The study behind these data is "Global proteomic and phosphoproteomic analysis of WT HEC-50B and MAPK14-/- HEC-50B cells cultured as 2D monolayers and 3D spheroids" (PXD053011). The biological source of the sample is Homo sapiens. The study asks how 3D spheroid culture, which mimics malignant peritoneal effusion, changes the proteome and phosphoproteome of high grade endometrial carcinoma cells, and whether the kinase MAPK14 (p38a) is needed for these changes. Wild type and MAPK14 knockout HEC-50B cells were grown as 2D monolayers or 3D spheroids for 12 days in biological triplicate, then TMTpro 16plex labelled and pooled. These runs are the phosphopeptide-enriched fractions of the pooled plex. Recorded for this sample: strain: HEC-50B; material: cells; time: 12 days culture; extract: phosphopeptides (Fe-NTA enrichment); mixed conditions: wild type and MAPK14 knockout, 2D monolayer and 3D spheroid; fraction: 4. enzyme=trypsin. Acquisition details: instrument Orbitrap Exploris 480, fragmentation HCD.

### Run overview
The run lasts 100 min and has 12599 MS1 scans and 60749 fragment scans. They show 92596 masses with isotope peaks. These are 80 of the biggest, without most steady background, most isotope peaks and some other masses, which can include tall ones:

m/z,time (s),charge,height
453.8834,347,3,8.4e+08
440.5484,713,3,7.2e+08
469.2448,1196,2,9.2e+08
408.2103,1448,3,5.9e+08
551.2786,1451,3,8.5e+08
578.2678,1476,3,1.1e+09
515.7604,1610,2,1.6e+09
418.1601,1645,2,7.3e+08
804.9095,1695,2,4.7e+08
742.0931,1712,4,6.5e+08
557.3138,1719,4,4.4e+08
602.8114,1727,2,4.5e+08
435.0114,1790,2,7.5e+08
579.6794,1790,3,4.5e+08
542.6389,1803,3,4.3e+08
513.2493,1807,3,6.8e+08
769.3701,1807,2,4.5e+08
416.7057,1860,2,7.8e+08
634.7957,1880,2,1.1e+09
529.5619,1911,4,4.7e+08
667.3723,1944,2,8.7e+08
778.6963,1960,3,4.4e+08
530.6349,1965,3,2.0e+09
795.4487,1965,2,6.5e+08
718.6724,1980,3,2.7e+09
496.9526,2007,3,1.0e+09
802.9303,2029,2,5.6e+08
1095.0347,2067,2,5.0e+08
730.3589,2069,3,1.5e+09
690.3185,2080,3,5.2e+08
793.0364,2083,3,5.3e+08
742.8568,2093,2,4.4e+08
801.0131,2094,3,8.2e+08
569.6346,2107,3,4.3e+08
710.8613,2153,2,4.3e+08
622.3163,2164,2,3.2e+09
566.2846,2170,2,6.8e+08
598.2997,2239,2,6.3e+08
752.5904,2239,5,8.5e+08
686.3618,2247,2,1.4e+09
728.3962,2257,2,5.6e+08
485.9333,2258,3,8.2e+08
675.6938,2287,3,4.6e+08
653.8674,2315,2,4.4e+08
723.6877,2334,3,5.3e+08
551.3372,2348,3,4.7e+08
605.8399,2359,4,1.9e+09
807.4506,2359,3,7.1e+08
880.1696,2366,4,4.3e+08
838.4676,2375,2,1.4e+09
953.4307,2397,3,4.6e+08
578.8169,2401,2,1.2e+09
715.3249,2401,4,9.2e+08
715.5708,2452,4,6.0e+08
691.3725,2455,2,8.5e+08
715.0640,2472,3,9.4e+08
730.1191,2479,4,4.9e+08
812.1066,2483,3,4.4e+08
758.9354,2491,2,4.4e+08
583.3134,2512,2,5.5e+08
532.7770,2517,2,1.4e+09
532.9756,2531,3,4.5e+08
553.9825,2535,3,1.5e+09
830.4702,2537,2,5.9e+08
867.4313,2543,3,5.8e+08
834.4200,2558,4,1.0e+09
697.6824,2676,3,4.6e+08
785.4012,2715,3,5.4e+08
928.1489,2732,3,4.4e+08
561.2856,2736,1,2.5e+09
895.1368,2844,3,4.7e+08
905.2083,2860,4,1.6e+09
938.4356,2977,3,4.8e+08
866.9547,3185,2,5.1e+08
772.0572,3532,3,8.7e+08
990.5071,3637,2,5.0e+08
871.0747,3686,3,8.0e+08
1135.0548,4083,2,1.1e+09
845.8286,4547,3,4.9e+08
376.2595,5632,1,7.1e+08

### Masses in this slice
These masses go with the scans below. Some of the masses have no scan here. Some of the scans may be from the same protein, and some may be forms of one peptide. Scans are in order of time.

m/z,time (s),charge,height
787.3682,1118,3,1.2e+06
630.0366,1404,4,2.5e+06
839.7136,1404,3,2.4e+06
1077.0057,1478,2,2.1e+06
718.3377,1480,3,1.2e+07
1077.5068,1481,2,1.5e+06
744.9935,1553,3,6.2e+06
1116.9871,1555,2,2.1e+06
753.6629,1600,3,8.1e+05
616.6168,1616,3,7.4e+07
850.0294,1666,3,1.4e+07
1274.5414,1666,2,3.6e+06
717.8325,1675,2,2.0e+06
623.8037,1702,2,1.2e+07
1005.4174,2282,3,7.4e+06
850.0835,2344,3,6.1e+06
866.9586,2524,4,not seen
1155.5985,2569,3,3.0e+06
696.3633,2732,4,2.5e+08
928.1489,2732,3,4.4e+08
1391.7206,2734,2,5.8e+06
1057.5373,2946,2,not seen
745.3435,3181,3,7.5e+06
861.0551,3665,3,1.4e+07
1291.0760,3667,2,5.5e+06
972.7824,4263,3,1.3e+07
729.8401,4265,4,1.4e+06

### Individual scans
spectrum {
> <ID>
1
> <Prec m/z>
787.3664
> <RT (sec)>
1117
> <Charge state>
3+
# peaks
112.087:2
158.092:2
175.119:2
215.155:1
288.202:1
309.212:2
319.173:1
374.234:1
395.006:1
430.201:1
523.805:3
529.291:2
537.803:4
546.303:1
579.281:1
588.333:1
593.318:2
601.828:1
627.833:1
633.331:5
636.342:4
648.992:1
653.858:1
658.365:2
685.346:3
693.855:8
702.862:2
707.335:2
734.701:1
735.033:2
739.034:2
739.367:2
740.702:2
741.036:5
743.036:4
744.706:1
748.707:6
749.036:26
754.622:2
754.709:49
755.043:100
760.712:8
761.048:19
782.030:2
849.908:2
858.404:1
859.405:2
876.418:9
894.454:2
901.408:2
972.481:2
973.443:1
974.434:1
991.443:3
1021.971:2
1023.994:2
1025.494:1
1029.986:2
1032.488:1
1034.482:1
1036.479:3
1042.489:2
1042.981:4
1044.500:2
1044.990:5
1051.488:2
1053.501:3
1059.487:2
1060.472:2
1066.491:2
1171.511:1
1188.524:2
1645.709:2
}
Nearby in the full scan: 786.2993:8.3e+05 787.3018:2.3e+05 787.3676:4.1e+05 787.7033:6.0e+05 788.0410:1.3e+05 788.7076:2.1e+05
Peak labels:
175.119  y1
319.173  y3
546.303  y5
633.331  y6
876.418  y8
991.443  y9
309.212  b2^2
537.803  b7^2
601.828  b8^2
158.092  y1-17
430.201  y4-17
858.404  y8-18
973.443  y9-18
1060.472  y10-98
1188.524  y11-98
1645.709  y16-98
901.408  y17-98^2
529.291  b7-17^2
593.318  b8-17^2
636.342  b9-98^2
693.855  b10-98^2
972.481  b15-98^2
1044.500  b17-98^2
754.709  precursor-98^3
112.087  immonium R-17
755.043  precursor-98^3 13C
Top candidate: [TMTpro]-RRPSGSEQS[Phospho]DNESVQSGR (99%)

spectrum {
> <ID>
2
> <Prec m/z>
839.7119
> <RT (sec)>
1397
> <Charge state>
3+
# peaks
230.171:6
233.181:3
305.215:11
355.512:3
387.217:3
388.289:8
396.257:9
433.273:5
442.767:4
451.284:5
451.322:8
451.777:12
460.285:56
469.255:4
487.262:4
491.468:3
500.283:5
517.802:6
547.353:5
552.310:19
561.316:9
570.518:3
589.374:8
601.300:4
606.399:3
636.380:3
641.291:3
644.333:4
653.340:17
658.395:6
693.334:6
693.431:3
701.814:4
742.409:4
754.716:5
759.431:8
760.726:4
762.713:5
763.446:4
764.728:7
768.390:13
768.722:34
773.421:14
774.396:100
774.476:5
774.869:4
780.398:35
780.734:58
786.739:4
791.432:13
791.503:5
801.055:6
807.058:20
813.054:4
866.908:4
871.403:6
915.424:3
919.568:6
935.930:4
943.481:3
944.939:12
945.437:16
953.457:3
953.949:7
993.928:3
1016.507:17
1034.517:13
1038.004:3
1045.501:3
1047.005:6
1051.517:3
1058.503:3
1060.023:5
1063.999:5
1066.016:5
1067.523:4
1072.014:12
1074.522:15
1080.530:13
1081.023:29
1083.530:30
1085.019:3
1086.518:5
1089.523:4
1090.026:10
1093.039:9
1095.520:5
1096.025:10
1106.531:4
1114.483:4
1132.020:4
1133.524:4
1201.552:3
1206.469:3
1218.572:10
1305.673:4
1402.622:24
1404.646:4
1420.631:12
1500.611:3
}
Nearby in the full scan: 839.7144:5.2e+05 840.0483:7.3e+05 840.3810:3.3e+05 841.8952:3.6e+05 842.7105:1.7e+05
Peak labels:
451.322  y1
791.503  y4
396.257  y4^2
919.568  y5
460.285  y5^2
517.802  y6^2
601.300  y7^2
433.273  b1
589.374  b2
871.403  b4
1114.483  b6
774.476  y4-17
451.284  y5-18^2
451.777  y5-17^2
552.310  y7-98^2
1305.673  y9-98
653.340  y9-98^2
693.334  y9-18^2
658.395  b3-98
773.421  b4-98
387.217  b4-98^2
1016.507  b6-98
1218.572  b8-98
1500.611  b10-98
807.058  precursor-98^3
469.255  internal QPSR
305.215  cleaved tag
Top candidate: [TMTpro]-QRS[Phospho]DQDSDS[Phospho]DQPSRK[TMTpro] (95%)

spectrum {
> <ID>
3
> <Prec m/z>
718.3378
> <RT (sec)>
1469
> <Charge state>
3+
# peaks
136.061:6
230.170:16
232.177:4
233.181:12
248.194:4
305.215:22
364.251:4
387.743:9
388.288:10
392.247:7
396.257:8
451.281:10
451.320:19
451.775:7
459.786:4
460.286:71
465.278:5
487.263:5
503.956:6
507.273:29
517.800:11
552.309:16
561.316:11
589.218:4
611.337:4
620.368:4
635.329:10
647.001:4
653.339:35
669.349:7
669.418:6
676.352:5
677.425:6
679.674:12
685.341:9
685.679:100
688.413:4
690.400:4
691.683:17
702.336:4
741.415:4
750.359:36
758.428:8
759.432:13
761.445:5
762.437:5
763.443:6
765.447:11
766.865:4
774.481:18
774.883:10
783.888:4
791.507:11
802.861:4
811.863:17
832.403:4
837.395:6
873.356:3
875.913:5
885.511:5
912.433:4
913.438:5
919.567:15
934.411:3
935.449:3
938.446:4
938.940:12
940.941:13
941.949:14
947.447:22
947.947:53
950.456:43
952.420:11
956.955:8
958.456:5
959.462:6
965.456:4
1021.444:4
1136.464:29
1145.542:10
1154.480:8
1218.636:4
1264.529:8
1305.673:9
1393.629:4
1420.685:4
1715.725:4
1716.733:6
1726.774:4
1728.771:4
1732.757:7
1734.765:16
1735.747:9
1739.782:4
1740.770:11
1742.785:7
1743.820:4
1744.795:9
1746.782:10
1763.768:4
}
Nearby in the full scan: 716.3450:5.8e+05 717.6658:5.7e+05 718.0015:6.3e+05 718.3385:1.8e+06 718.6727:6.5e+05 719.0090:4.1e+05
Relative to scan 2, the neutral mass is about 364.12 Da lighter. Shared peaks include scan 2's y1, y4, y4^2, y5, y5^2 and y6^2. Shifted by that mass: scan 2's b4 to 507.273 (b2 here), b6 to 750.359 (b4 here).
Peak labels:
451.320  y1
791.507  y4
396.257  y4^2
919.567  y5
460.286  y5^2
517.800  y6^2
392.247  b1
507.273  b2
635.329  b3
750.359  b4
837.395  b5
952.420  b6
677.425  y3-17
774.481  y4-17
387.743  y4-17^2
451.281  y5-18^2
451.775  y5-17^2
552.309  y7-98^2
1218.636  y8-98
1305.673  y9-98
653.339  y9-98^2
774.883  y11-98^2
832.403  y12-98^2
934.411  b6-18
1021.444  b7-98
1136.464  b8-98
1264.529  b9-98
802.861  b12-98^2
364.251  a1
685.679  precursor-98^3
305.215  cleaved tag
Top candidate: [TMTpro]-SDQDSDS[Phospho]DQPSRK[TMTpro] (99%)

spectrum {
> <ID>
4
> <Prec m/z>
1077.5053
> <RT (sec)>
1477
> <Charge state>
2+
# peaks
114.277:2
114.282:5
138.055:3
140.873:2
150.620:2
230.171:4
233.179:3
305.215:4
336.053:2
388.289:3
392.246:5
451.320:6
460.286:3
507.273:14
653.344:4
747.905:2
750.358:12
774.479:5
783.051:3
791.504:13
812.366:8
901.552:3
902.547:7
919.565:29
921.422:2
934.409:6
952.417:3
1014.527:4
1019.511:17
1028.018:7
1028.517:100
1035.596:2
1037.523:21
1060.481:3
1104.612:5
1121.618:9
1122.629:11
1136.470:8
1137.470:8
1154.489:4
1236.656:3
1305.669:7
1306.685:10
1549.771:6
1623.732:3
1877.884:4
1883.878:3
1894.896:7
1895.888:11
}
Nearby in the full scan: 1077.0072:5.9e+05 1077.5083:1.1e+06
Peak labels:
451.320  y1
791.504  y4
919.565  y5
1121.618  y7
1236.656  y8
392.246  b1
507.273  b2
750.358  b4
774.479  y4-17
901.552  y5-18
1305.669  y9-98
653.344  y9-98^2
934.409  b6-98
1136.470  b8-98
1028.018  precursor-98^2
305.215  cleaved tag
1028.517  precursor-98^2 13C
1122.629  y7 13C
1137.470  b8-98 13C
Top candidate: [TMTpro]-SDQDS[Phospho]DSDQPSRK[TMTpro] with an M+1 precursor (98%)

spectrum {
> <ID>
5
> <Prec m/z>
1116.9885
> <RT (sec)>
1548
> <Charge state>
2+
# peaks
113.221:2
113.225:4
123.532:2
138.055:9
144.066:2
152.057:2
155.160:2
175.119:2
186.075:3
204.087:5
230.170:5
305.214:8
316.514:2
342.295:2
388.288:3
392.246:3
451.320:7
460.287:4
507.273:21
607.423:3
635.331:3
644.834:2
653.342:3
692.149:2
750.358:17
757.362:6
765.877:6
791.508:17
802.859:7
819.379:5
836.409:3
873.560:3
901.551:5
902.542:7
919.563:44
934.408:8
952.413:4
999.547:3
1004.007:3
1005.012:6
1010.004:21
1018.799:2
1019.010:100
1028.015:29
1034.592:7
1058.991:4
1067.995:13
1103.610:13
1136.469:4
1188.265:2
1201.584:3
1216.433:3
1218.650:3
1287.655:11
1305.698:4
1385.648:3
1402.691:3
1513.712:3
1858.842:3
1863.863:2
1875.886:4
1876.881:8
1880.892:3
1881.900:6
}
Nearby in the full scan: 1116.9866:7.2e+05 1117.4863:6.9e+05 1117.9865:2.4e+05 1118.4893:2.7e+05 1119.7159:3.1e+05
Against scan 3, this peptide measures about 79.97 Da heavier. The peaks in common include that scan's b1, b2, b3, b4, y1, y4 and y5.
Peak labels:
451.320  y1
607.423  y2
791.508  y4
919.563  y5
1034.592  y6
1201.584  y7
392.246  b1
507.273  b2
635.331  b3
750.358  b4
901.551  y5-18
902.542  y5-17
1103.610  y7-98
1385.648  y9-98
819.379  b5-98
934.408  b6-98
1216.433  b8-98
1067.995  precursor-98^2
305.214  cleaved tag
Top candidate: [TMTpro]-SDQDS[Phospho]DS[Phospho]DQPSRK[TMTpro] (99%)

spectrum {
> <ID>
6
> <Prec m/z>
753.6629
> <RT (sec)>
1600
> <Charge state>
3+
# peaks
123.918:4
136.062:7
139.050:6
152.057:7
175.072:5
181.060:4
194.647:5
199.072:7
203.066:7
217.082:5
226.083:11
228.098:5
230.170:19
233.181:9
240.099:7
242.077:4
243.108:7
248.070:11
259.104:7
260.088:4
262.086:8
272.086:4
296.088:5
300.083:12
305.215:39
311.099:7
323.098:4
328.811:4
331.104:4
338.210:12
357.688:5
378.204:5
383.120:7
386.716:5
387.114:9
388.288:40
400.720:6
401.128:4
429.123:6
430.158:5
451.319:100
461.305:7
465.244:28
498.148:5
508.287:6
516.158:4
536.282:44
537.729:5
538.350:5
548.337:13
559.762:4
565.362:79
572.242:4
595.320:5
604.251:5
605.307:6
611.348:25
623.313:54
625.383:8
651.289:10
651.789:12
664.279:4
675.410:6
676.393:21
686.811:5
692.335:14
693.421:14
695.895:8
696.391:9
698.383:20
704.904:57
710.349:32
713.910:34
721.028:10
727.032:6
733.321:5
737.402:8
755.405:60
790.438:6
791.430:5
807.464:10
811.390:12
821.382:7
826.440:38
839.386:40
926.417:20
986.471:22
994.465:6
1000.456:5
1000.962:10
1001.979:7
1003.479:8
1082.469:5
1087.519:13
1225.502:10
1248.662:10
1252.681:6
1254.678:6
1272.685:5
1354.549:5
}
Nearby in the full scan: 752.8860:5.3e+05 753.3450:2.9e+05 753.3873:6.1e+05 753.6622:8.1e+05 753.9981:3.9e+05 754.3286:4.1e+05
Peak labels:
451.319  y1
565.362  y2
693.421  y3
807.464  y4
465.244  b1
536.282  b2
623.313  b3
710.349  b4
839.386  b5
926.417  b6
548.337  y2-17
675.410  y3-18
676.393  y3-17
790.438  y4-17
605.307  b3-18
692.335  b4-18
821.382  b5-18
1225.502  b9-98
1354.549  b10-98
508.287  a2
595.320  a3
811.390  a5
305.215  cleaved tag
Top candidate: [TMTpro]-C[Carbamidomethyl]ASSESDS[Phospho]DENQNK[TMTpro] (95%)

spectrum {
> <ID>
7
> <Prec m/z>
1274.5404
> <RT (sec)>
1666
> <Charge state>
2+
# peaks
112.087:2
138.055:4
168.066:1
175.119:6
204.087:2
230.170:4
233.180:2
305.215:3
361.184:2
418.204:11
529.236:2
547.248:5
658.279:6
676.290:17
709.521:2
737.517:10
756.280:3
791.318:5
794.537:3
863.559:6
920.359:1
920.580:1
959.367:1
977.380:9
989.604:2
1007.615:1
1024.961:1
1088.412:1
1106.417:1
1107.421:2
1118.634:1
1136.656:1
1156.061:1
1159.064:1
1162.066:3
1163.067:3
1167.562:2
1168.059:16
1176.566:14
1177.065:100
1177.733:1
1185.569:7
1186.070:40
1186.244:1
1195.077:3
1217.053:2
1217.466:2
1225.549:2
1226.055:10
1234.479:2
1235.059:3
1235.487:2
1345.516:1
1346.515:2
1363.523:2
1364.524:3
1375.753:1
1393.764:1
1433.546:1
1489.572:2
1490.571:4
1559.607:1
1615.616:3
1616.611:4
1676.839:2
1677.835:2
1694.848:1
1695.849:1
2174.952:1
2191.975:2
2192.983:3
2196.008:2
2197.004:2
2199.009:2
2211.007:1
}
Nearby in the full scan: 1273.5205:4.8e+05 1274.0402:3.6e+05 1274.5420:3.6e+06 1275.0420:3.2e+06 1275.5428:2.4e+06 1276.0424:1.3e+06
Peak labels:
175.119  y1
361.184  y3
418.204  y4
547.248  y5
676.290  y6
791.318  y7
920.359  y8
977.380  y9
1106.417  y10
1234.479  y11
1363.523  y12
737.517  b1
794.537  b2
529.236  y5-18
658.279  y6-18
959.367  y9-18
1088.412  y10-18
1217.466  y11-17
1345.516  y12-18
1489.572  y14-98
863.559  b3-98
920.580  b4-98
709.521  a1
1225.549  precursor-98^2
112.087  immonium R-17
305.215  cleaved tag
1235.487  y11 13C
1346.515  y12-18 13C
1490.571  y14-98 13C
Top candidate: [TMTpro]-K[TMTpro]GS[Phospho]GS[Phospho]EQEGEDEEGGER (99%)

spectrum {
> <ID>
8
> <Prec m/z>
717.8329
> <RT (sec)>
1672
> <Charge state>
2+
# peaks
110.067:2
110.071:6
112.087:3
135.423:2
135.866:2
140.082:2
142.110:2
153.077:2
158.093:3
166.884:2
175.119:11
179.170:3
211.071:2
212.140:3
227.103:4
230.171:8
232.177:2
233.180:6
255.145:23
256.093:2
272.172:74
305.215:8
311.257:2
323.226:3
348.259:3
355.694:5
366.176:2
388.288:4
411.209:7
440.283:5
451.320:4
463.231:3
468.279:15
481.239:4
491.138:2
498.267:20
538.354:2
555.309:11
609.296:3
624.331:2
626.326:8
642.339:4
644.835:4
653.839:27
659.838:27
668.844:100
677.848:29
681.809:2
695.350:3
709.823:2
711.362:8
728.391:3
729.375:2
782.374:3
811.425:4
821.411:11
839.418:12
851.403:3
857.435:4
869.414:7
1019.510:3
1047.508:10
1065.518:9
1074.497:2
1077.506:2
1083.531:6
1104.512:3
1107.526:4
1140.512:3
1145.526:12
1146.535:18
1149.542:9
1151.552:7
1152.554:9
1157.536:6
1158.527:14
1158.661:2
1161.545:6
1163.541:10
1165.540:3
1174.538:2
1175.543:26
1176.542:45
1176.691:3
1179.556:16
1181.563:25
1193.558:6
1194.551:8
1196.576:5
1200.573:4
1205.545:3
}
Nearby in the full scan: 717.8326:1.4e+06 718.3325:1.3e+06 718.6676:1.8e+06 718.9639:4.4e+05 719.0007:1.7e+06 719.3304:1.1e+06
Peak labels:
175.119  y1
272.172  y2
498.267  y4
626.326  y5
468.279  b1
555.309  b2
642.339  b3
158.093  y1-17
255.145  y2-17
481.239  y4-17
609.296  y5-17
695.350  y6-98
782.374  y7-98
869.414  y8-98
624.331  b3-18
711.362  b4-98
839.418  b5-98
1065.518  b7-98
440.283  a1
668.844  precursor-98^2
112.087  immonium R-17
305.215  cleaved tag
Top candidate: [TMTpro]-YSSS[Phospho]QPEPR (95%)

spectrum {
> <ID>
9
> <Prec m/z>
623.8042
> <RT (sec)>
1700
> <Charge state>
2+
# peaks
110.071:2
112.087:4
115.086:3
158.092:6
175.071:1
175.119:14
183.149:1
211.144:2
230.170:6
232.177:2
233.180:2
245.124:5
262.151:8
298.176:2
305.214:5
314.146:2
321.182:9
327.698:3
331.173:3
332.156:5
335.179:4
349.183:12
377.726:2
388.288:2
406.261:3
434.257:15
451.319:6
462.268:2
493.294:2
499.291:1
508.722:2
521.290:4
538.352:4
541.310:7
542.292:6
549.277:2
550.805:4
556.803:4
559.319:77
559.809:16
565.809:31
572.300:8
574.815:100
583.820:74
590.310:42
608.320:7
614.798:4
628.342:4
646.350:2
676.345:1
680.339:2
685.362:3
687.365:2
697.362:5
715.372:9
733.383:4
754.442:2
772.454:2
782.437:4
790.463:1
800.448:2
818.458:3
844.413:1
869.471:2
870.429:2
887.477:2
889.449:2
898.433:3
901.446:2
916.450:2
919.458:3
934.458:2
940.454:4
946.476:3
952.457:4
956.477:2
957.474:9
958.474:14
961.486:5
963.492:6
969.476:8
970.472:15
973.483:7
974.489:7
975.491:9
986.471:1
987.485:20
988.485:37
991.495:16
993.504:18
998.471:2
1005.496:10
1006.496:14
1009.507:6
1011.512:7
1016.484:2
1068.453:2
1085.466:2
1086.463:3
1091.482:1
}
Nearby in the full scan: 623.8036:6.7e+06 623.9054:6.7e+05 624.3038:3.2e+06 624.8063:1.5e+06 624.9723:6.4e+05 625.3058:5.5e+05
Peak labels:
175.119  y1
262.151  y2
349.183  y3
462.268  y4
559.319  y5
434.257  b1
521.290  b2
898.433  b5
158.092  y1-17
245.124  y2-17
331.173  y3-18
332.156  y3-17
541.310  y5-18
542.292  y5-17
628.342  y6-98
715.372  y7-98
590.310  b3-98
687.365  b4-98
800.448  b5-98
887.477  b6-98
406.261  a1
493.294  a2
870.429  a5
574.815  precursor-98^2
614.798  precursor-18^2
175.071  internal SS
183.149  internal PL-28
211.144  internal PL
298.176  internal PLS
112.087  immonium R-17
305.214  cleaved tag
Top candidate: [TMTpro]-ESS[Phospho]PLSSR (98%)

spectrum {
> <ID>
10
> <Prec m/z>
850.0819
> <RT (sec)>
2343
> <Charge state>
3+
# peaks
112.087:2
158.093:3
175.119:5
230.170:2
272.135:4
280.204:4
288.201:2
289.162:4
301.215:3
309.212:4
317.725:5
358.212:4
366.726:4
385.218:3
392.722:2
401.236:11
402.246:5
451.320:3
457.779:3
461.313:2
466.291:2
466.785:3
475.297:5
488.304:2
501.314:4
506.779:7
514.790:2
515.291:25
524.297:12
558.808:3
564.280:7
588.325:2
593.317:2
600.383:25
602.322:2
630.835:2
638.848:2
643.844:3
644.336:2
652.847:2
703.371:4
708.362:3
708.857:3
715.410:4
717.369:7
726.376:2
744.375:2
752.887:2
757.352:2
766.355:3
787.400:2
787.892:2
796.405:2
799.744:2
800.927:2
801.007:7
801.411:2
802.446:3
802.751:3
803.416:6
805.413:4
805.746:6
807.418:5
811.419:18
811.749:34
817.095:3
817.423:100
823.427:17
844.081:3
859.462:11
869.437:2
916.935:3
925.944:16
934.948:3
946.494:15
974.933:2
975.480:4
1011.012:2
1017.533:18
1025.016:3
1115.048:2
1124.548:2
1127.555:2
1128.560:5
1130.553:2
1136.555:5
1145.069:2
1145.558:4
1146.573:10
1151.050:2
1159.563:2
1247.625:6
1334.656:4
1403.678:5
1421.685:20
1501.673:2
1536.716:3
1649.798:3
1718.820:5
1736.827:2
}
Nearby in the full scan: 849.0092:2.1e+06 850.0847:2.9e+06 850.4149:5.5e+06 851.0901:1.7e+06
Peak labels:
175.119  y1
289.162  y3
402.246  y4
501.314  y5
600.383  y6
715.410  y7
358.212  y7^2
802.446  y8
859.462  y9
946.494  y10
1017.533  y11
1146.573  y12
1247.625  y13
1334.656  y14
1421.685  y15
1536.716  y16
1649.798  y17
461.313  b1
309.212  b2^2
366.726  b3^2
1127.555  b6
564.280  b6^2
766.355  b10^2
974.933  b15^2
1130.553  b18^2
158.093  y1-17
272.135  y3-17
385.218  y4-17
392.722  y8-18^2
1128.560  y12-18
1403.678  y15-18
1718.820  y18-98
401.236  b4-98^2
457.779  b5-98^2
515.291  b6-98^2
558.808  b7-98^2
602.322  b8-98^2
652.847  b9-98^2
717.369  b10-98^2
757.352  b10-18^2
752.887  b11-98^2
796.405  b12-98^2
925.944  b15-98^2
975.480  b16-98^2
1025.016  b17-98^2
817.423  precursor-98^3
844.081  precursor-18^3
112.087  immonium R-17
Top candidate: [TMTpro]-RRDS[Phospho]LDSSTEASGSDVVLGGR (99%)

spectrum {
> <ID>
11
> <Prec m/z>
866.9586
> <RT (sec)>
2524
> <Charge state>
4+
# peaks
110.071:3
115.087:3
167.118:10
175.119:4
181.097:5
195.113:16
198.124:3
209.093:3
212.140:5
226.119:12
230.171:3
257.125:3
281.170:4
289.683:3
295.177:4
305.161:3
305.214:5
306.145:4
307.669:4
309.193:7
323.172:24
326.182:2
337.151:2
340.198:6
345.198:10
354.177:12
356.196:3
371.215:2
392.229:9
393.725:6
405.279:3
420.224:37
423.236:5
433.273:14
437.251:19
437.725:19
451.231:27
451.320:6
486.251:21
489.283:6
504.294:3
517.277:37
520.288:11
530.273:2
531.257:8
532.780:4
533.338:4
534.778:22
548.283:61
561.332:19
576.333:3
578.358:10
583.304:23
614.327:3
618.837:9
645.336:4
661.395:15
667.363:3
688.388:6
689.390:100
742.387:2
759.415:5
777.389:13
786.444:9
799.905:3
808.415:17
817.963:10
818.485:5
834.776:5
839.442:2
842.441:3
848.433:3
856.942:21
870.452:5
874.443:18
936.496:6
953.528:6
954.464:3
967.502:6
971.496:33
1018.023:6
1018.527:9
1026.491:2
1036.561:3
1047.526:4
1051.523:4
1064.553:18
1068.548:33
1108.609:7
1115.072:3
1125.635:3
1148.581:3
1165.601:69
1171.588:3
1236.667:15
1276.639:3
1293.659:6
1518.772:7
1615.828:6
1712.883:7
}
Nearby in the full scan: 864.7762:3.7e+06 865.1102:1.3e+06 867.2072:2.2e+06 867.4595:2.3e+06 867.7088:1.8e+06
Peak labels:
175.119  y1
777.389  y7
874.443  y8
437.725  y8^2
971.496  y9
486.251  y9^2
1068.548  y10
534.778  y10^2
1165.601  y11
583.304  y11^2
1293.659  y12
1518.772  y14
1615.828  y15
808.415  y15^2
1712.883  y16
856.942  y16^2
1018.023  y19^2
1115.072  y21^2
433.273  b1
561.332  b2
689.390  b3
786.444  b4
1108.609  b7
1236.667  b8
326.182  y3-17
954.464  y9-17
1051.523  y10-17
1148.581  y11-17
1276.639  y12-17
799.905  y15-17^2
848.433  y16-17^2
405.279  a1
533.338  a2
661.395  a3
167.118  internal PP-28
195.113  internal PP
198.124  internal QP-28
226.119  internal QP
257.125  internal QQ
323.172  internal QPP
354.177  internal QQP
420.224  internal QPPP
451.231  internal QQPP
517.277  internal PPPPQ
548.283  internal PPPQQ
614.327  internal PPPPQP
645.336  internal PPPQQP
305.214  cleaved tag
1018.527  y19^2 13C
Top candidate: [TMTpro]-QQQPPPQQPPPPQPPPQQPPPPPSYSPAR (98%)

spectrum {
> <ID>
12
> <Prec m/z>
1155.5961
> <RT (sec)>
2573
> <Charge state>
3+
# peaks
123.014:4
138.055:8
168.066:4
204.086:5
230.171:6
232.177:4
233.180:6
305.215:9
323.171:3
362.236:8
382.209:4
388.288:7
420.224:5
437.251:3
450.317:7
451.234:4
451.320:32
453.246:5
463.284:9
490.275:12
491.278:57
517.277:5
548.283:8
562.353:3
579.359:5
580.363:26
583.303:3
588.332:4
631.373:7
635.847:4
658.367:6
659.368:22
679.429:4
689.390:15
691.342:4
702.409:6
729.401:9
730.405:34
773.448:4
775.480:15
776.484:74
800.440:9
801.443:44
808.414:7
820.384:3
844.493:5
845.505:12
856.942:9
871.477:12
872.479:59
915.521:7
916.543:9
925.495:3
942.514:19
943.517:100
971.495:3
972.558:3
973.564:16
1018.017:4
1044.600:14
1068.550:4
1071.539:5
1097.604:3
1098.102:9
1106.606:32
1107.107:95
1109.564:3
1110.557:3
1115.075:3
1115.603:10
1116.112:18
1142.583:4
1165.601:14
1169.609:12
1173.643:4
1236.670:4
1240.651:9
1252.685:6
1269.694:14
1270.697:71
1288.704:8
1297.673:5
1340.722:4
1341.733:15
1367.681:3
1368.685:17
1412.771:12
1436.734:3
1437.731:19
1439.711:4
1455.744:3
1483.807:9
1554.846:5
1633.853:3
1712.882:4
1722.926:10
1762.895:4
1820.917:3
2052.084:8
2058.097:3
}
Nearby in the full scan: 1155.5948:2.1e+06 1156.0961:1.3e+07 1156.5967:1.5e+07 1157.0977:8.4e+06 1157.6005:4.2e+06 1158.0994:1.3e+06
The same neutral mass as scan 11, at another charge. Recurring here: scan 11's y10, y11, y11^2, y15^2, y16, y16^2, y19^2 and y21^2.
Peak labels:
971.495  y9
1068.550  y10
1165.601  y11
583.303  y11^2
808.414  y15^2
1712.882  y16
856.942  y16^2
1018.017  y19^2
1115.075  y21^2
689.390  b3
1236.670  b8
1412.771  b10-18
305.215  cleaved tag
Top candidate: [TMTpro]-QQQPPPQQPPPPQPPPQQPPPPPSYSPAR (50%); anything else (50%)

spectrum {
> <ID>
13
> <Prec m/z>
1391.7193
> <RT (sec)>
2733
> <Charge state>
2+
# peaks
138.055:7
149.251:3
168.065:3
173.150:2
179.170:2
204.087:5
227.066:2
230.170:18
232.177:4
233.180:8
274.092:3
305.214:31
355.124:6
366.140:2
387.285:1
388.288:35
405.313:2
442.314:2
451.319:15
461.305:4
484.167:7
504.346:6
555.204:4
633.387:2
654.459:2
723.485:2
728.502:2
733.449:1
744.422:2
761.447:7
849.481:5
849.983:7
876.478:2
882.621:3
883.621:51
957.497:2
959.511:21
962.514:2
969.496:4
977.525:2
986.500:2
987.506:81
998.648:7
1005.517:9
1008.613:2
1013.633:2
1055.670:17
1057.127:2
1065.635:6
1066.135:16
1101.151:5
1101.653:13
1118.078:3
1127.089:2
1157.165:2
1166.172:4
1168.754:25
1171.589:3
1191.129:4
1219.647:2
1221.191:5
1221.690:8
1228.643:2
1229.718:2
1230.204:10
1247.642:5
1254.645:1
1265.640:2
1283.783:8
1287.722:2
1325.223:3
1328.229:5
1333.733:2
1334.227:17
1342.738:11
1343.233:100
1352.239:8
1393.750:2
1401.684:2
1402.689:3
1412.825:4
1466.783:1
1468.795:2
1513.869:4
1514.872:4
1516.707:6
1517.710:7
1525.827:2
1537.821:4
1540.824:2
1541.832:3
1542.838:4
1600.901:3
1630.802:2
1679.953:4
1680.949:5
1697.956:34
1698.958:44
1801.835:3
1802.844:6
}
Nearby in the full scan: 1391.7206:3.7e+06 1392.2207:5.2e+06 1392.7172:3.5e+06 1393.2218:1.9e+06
Peak labels:
451.319  y1
883.621  y2
998.648  y3
1055.670  y4
1168.754  y5
1283.783  y6
1412.825  y7
1513.869  y8
1600.901  y9
1697.956  y10
849.481  y10^2
1065.635  y11^2
1101.151  y12^2
1679.953  y10-18
1057.127  y11-17^2
1157.165  y13-17^2
1221.191  y14-17^2
227.066  b2-98
355.124  b3-98
484.167  b4-98
555.204  b5-98
987.506  b6-98
1171.589  b8-98
1401.684  b10-98
1516.707  b11-98
1801.835  b14-98
1342.738  precursor-98^2
633.387  internal EAK[TMTpro]
761.447  internal QEAK[TMTpro]
305.214  cleaved tag
849.983  y10^2 13C
1066.135  y11^2 13C
1101.653  y12^2 13C
1221.690  y14-17^2 13C
1402.689  b10-98 13C
1514.872  y8 13C
1517.710  b11-98 13C
1680.949  y10-18 13C
1698.958  y10 13C
1802.844  b14-98 13C
Top candidate: [Acetyl]-S[Phospho]DQEAK[TMTpro]PSTEDLGDK[TMTpro]K[TMTpro] (99%)

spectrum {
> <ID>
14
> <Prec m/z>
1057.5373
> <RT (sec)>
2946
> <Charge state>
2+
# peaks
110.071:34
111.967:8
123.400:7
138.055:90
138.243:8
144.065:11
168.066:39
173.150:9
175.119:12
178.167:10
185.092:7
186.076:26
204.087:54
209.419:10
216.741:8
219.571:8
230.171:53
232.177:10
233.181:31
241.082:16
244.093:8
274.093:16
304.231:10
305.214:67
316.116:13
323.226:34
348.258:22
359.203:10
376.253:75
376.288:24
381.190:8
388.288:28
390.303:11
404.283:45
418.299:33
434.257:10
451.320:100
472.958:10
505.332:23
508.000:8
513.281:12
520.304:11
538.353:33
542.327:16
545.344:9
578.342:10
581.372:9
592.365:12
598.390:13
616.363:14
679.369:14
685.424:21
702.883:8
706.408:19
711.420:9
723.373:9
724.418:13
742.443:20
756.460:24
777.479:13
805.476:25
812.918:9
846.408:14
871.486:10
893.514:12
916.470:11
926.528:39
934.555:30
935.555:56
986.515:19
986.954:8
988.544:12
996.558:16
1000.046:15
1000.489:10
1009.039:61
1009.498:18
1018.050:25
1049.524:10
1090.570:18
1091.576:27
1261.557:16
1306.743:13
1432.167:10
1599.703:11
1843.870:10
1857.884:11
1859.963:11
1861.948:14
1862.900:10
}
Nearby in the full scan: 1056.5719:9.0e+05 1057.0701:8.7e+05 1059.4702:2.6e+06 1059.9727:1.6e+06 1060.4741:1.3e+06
Peak labels:
451.320  y1
538.353  y2
685.424  y3
742.443  y4
926.528  y6
404.283  b1
505.332  b2
592.365  b3
706.408  b5
805.476  b6
1090.570  b9-98
376.288  a1
777.479  a6
305.214  cleaved tag
Top candidate: [TMTpro]-VTSGGVSES[Phospho]PSGFSK[TMTpro] (85%); [TMTpro]-VTSGGVS[Phospho]ESPSGFSK[TMTpro] (15%)
The site of the modification is ambiguous.

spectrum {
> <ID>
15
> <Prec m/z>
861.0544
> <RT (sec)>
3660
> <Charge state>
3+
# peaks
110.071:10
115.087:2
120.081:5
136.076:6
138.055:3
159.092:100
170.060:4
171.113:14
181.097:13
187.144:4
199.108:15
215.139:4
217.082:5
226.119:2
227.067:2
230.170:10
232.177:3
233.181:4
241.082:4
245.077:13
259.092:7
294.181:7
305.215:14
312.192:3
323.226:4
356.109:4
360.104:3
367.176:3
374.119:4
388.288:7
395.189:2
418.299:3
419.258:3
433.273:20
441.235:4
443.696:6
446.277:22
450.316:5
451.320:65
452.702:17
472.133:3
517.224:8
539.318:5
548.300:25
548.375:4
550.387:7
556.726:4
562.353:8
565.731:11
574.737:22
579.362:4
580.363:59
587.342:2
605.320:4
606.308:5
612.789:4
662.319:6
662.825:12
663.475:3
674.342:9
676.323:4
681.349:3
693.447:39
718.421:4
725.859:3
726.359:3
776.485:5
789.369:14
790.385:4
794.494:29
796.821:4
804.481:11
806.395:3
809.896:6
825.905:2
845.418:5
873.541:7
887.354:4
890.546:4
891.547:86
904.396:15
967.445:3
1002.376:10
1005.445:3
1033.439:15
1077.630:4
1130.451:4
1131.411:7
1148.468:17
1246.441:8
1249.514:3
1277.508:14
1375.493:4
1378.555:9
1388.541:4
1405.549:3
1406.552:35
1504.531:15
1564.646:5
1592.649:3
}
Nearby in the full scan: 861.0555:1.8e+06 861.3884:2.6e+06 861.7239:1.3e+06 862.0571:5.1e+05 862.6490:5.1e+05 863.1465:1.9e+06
Peak labels:
451.320  y1
580.363  y2
693.447  y3
794.494  y4
891.547  y5
446.277  y5^2
1077.630  y6
539.318  y6^2
433.273  b1
548.300  b2
605.320  b3
887.354  b5
1002.376  b6
1131.411  b7
1246.441  b8
1375.493  b9
1504.531  b10
562.353  y2-18
776.485  y4-18
873.541  y5-18
674.342  b4-98
789.369  b5-98
904.396  b6-98
1033.439  b7-98
1148.468  b8-98
1277.508  b9-98
1406.552  b10-98
171.113  internal PT-28
181.097  internal PT-18
187.144  internal TL-28
199.108  internal PT
215.139  internal TL
217.082  internal DE-28
227.067  internal DE-18
241.082  internal EE-18
245.077  internal DE
259.092  internal EE
294.181  internal PTL-18
312.192  internal PTL
356.109  internal EDE-18
360.104  internal DDE
374.119  internal EDE
441.235  internal PTLE
159.092  immonium W
305.215  cleaved tag
Top candidate: [TMTpro]-QDGS[Phospho]DDEDEEWPTLEK[TMTpro] (99%)

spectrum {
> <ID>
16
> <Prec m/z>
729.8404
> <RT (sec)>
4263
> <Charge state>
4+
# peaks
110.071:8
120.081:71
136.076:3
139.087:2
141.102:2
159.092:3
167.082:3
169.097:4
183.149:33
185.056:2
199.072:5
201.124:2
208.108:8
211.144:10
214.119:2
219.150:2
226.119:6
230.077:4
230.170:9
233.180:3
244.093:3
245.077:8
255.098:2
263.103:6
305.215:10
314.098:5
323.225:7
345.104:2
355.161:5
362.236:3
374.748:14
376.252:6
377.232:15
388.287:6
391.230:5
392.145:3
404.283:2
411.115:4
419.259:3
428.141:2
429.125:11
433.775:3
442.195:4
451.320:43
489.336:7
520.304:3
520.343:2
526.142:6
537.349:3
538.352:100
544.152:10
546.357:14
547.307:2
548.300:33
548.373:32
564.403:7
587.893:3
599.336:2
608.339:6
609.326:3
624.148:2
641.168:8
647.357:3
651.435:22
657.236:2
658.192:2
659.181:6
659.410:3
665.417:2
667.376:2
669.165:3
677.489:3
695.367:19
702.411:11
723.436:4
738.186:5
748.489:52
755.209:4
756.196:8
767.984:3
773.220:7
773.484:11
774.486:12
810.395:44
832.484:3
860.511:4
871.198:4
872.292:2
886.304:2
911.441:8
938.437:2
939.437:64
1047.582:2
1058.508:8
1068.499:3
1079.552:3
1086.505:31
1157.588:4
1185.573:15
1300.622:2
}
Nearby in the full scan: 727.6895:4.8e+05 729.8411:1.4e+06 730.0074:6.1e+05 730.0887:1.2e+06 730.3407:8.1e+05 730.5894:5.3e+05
Peak labels:
451.320  y1
538.352  y2
651.435  y3
748.489  y4
374.748  y4^2
362.236  b1
419.259  b2
548.300  b3
695.367  b4
810.395  b5
939.437  b6
1086.505  b7
1185.573  b8
520.343  y2-18
1068.499  b7-18
520.304  a3
667.376  a4
911.441  a6
1058.508  a7
183.149  internal LP-28
201.124  internal IS
211.144  internal LP
214.119  internal VN
230.077  internal ND
245.077  internal DE
263.103  internal FD
345.104  internal NDD
392.145  internal EFD
120.081  immonium F
305.215  cleaved tag
Top candidate: [TMTpro]-GGEFDEFVNDDT[Phospho]DDDLPISK[TMTpro] (99%)

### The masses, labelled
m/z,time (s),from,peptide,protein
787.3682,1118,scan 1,[TMTpro]-RRPSGSEQS[Phospho]DNESVQSGR,CTR9
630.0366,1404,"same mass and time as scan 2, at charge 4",[TMTpro]-QRS[Phospho]DQDSDS[Phospho]DQPSRK[TMTpro],CTR9
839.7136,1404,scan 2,[TMTpro]-QRS[Phospho]DQDSDS[Phospho]DQPSRK[TMTpro],CTR9
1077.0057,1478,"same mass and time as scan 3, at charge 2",[TMTpro]-SDQDSDS[Phospho]DQPSRK[TMTpro],CTR9
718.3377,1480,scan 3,[TMTpro]-SDQDSDS[Phospho]DQPSRK[TMTpro],CTR9
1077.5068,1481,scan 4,[TMTpro]-SDQDS[Phospho]DSDQPSRK[TMTpro] with an M+1 precursor,CTR9
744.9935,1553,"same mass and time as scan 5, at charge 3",[TMTpro]-SDQDS[Phospho]DS[Phospho]DQPSRK[TMTpro],CTR9
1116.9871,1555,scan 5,[TMTpro]-SDQDS[Phospho]DS[Phospho]DQPSRK[TMTpro],CTR9
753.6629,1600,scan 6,[TMTpro]-C[Carbamidomethyl]ASSESDS[Phospho]DENQNK[TMTpro],CTR9
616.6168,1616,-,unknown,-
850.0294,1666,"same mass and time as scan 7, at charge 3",[TMTpro]-K[TMTpro]GS[Phospho]GS[Phospho]EQEGEDEEGGER,CTR9
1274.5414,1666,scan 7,[TMTpro]-K[TMTpro]GS[Phospho]GS[Phospho]EQEGEDEEGGER,CTR9
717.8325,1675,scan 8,[TMTpro]-YSSS[Phospho]QPEPR,CHEK1
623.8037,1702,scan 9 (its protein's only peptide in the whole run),[TMTpro]-ESS[Phospho]PLSSR,LPIN1 (rests on one peptide)
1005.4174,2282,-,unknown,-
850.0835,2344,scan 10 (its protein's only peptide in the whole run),[TMTpro]-RRDS[Phospho]LDSSTEASGSDVVLGGR,TBC1D30 (rests on one peptide)
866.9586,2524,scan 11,[TMTpro]-QQQPPPQQPPPPQPPPQQPPPPPSYSPAR,HNRNPUL1
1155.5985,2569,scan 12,[TMTpro]-QQQPPPQQPPPPQPPPQQPPPPPSYSPAR (uncertain),"HNRNPUL1, if the peptide is right"
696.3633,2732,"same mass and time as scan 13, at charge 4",[Acetyl]-S[Phospho]DQEAK[TMTpro]PSTEDLGDK[TMTpro]K[TMTpro],SUMO1
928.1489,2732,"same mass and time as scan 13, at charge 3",[Acetyl]-S[Phospho]DQEAK[TMTpro]PSTEDLGDK[TMTpro]K[TMTpro],SUMO1
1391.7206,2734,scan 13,[Acetyl]-S[Phospho]DQEAK[TMTpro]PSTEDLGDK[TMTpro]K[TMTpro],SUMO1
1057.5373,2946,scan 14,[TMTpro]-VTSGGVSES[Phospho]PSGFSK[TMTpro] (site uncertain),CHEK1
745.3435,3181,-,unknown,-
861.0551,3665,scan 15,[TMTpro]-QDGS[Phospho]DDEDEEWPTLEK[TMTpro],BYSL
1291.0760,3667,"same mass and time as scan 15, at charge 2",[TMTpro]-QDGS[Phospho]DDEDEEWPTLEK[TMTpro],BYSL
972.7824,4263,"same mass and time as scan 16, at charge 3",[TMTpro]-GGEFDEFVNDDT[Phospho]DDDLPISK[TMTpro],CTR9
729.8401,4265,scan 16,[TMTpro]-GGEFDEFVNDDT[Phospho]DDDLPISK[TMTpro],CTR9

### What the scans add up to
- Scans 1, 2, 3, 4, 5, 6, 7 and 16: 6 peptides of RNA polymerase-associated protein CTR9 homolog (CTR9, Q6PD62). These scans cover residues 914-933, 939-955, 1052-1065 and 1079-1111 of its 1173 residues.
- Scans 8 and 14: 2 peptides of Serine/threonine-protein kinase Chk1 (CHEK1, O14757). These scans cover residues 278-292 and 314-322 of its 476 residues.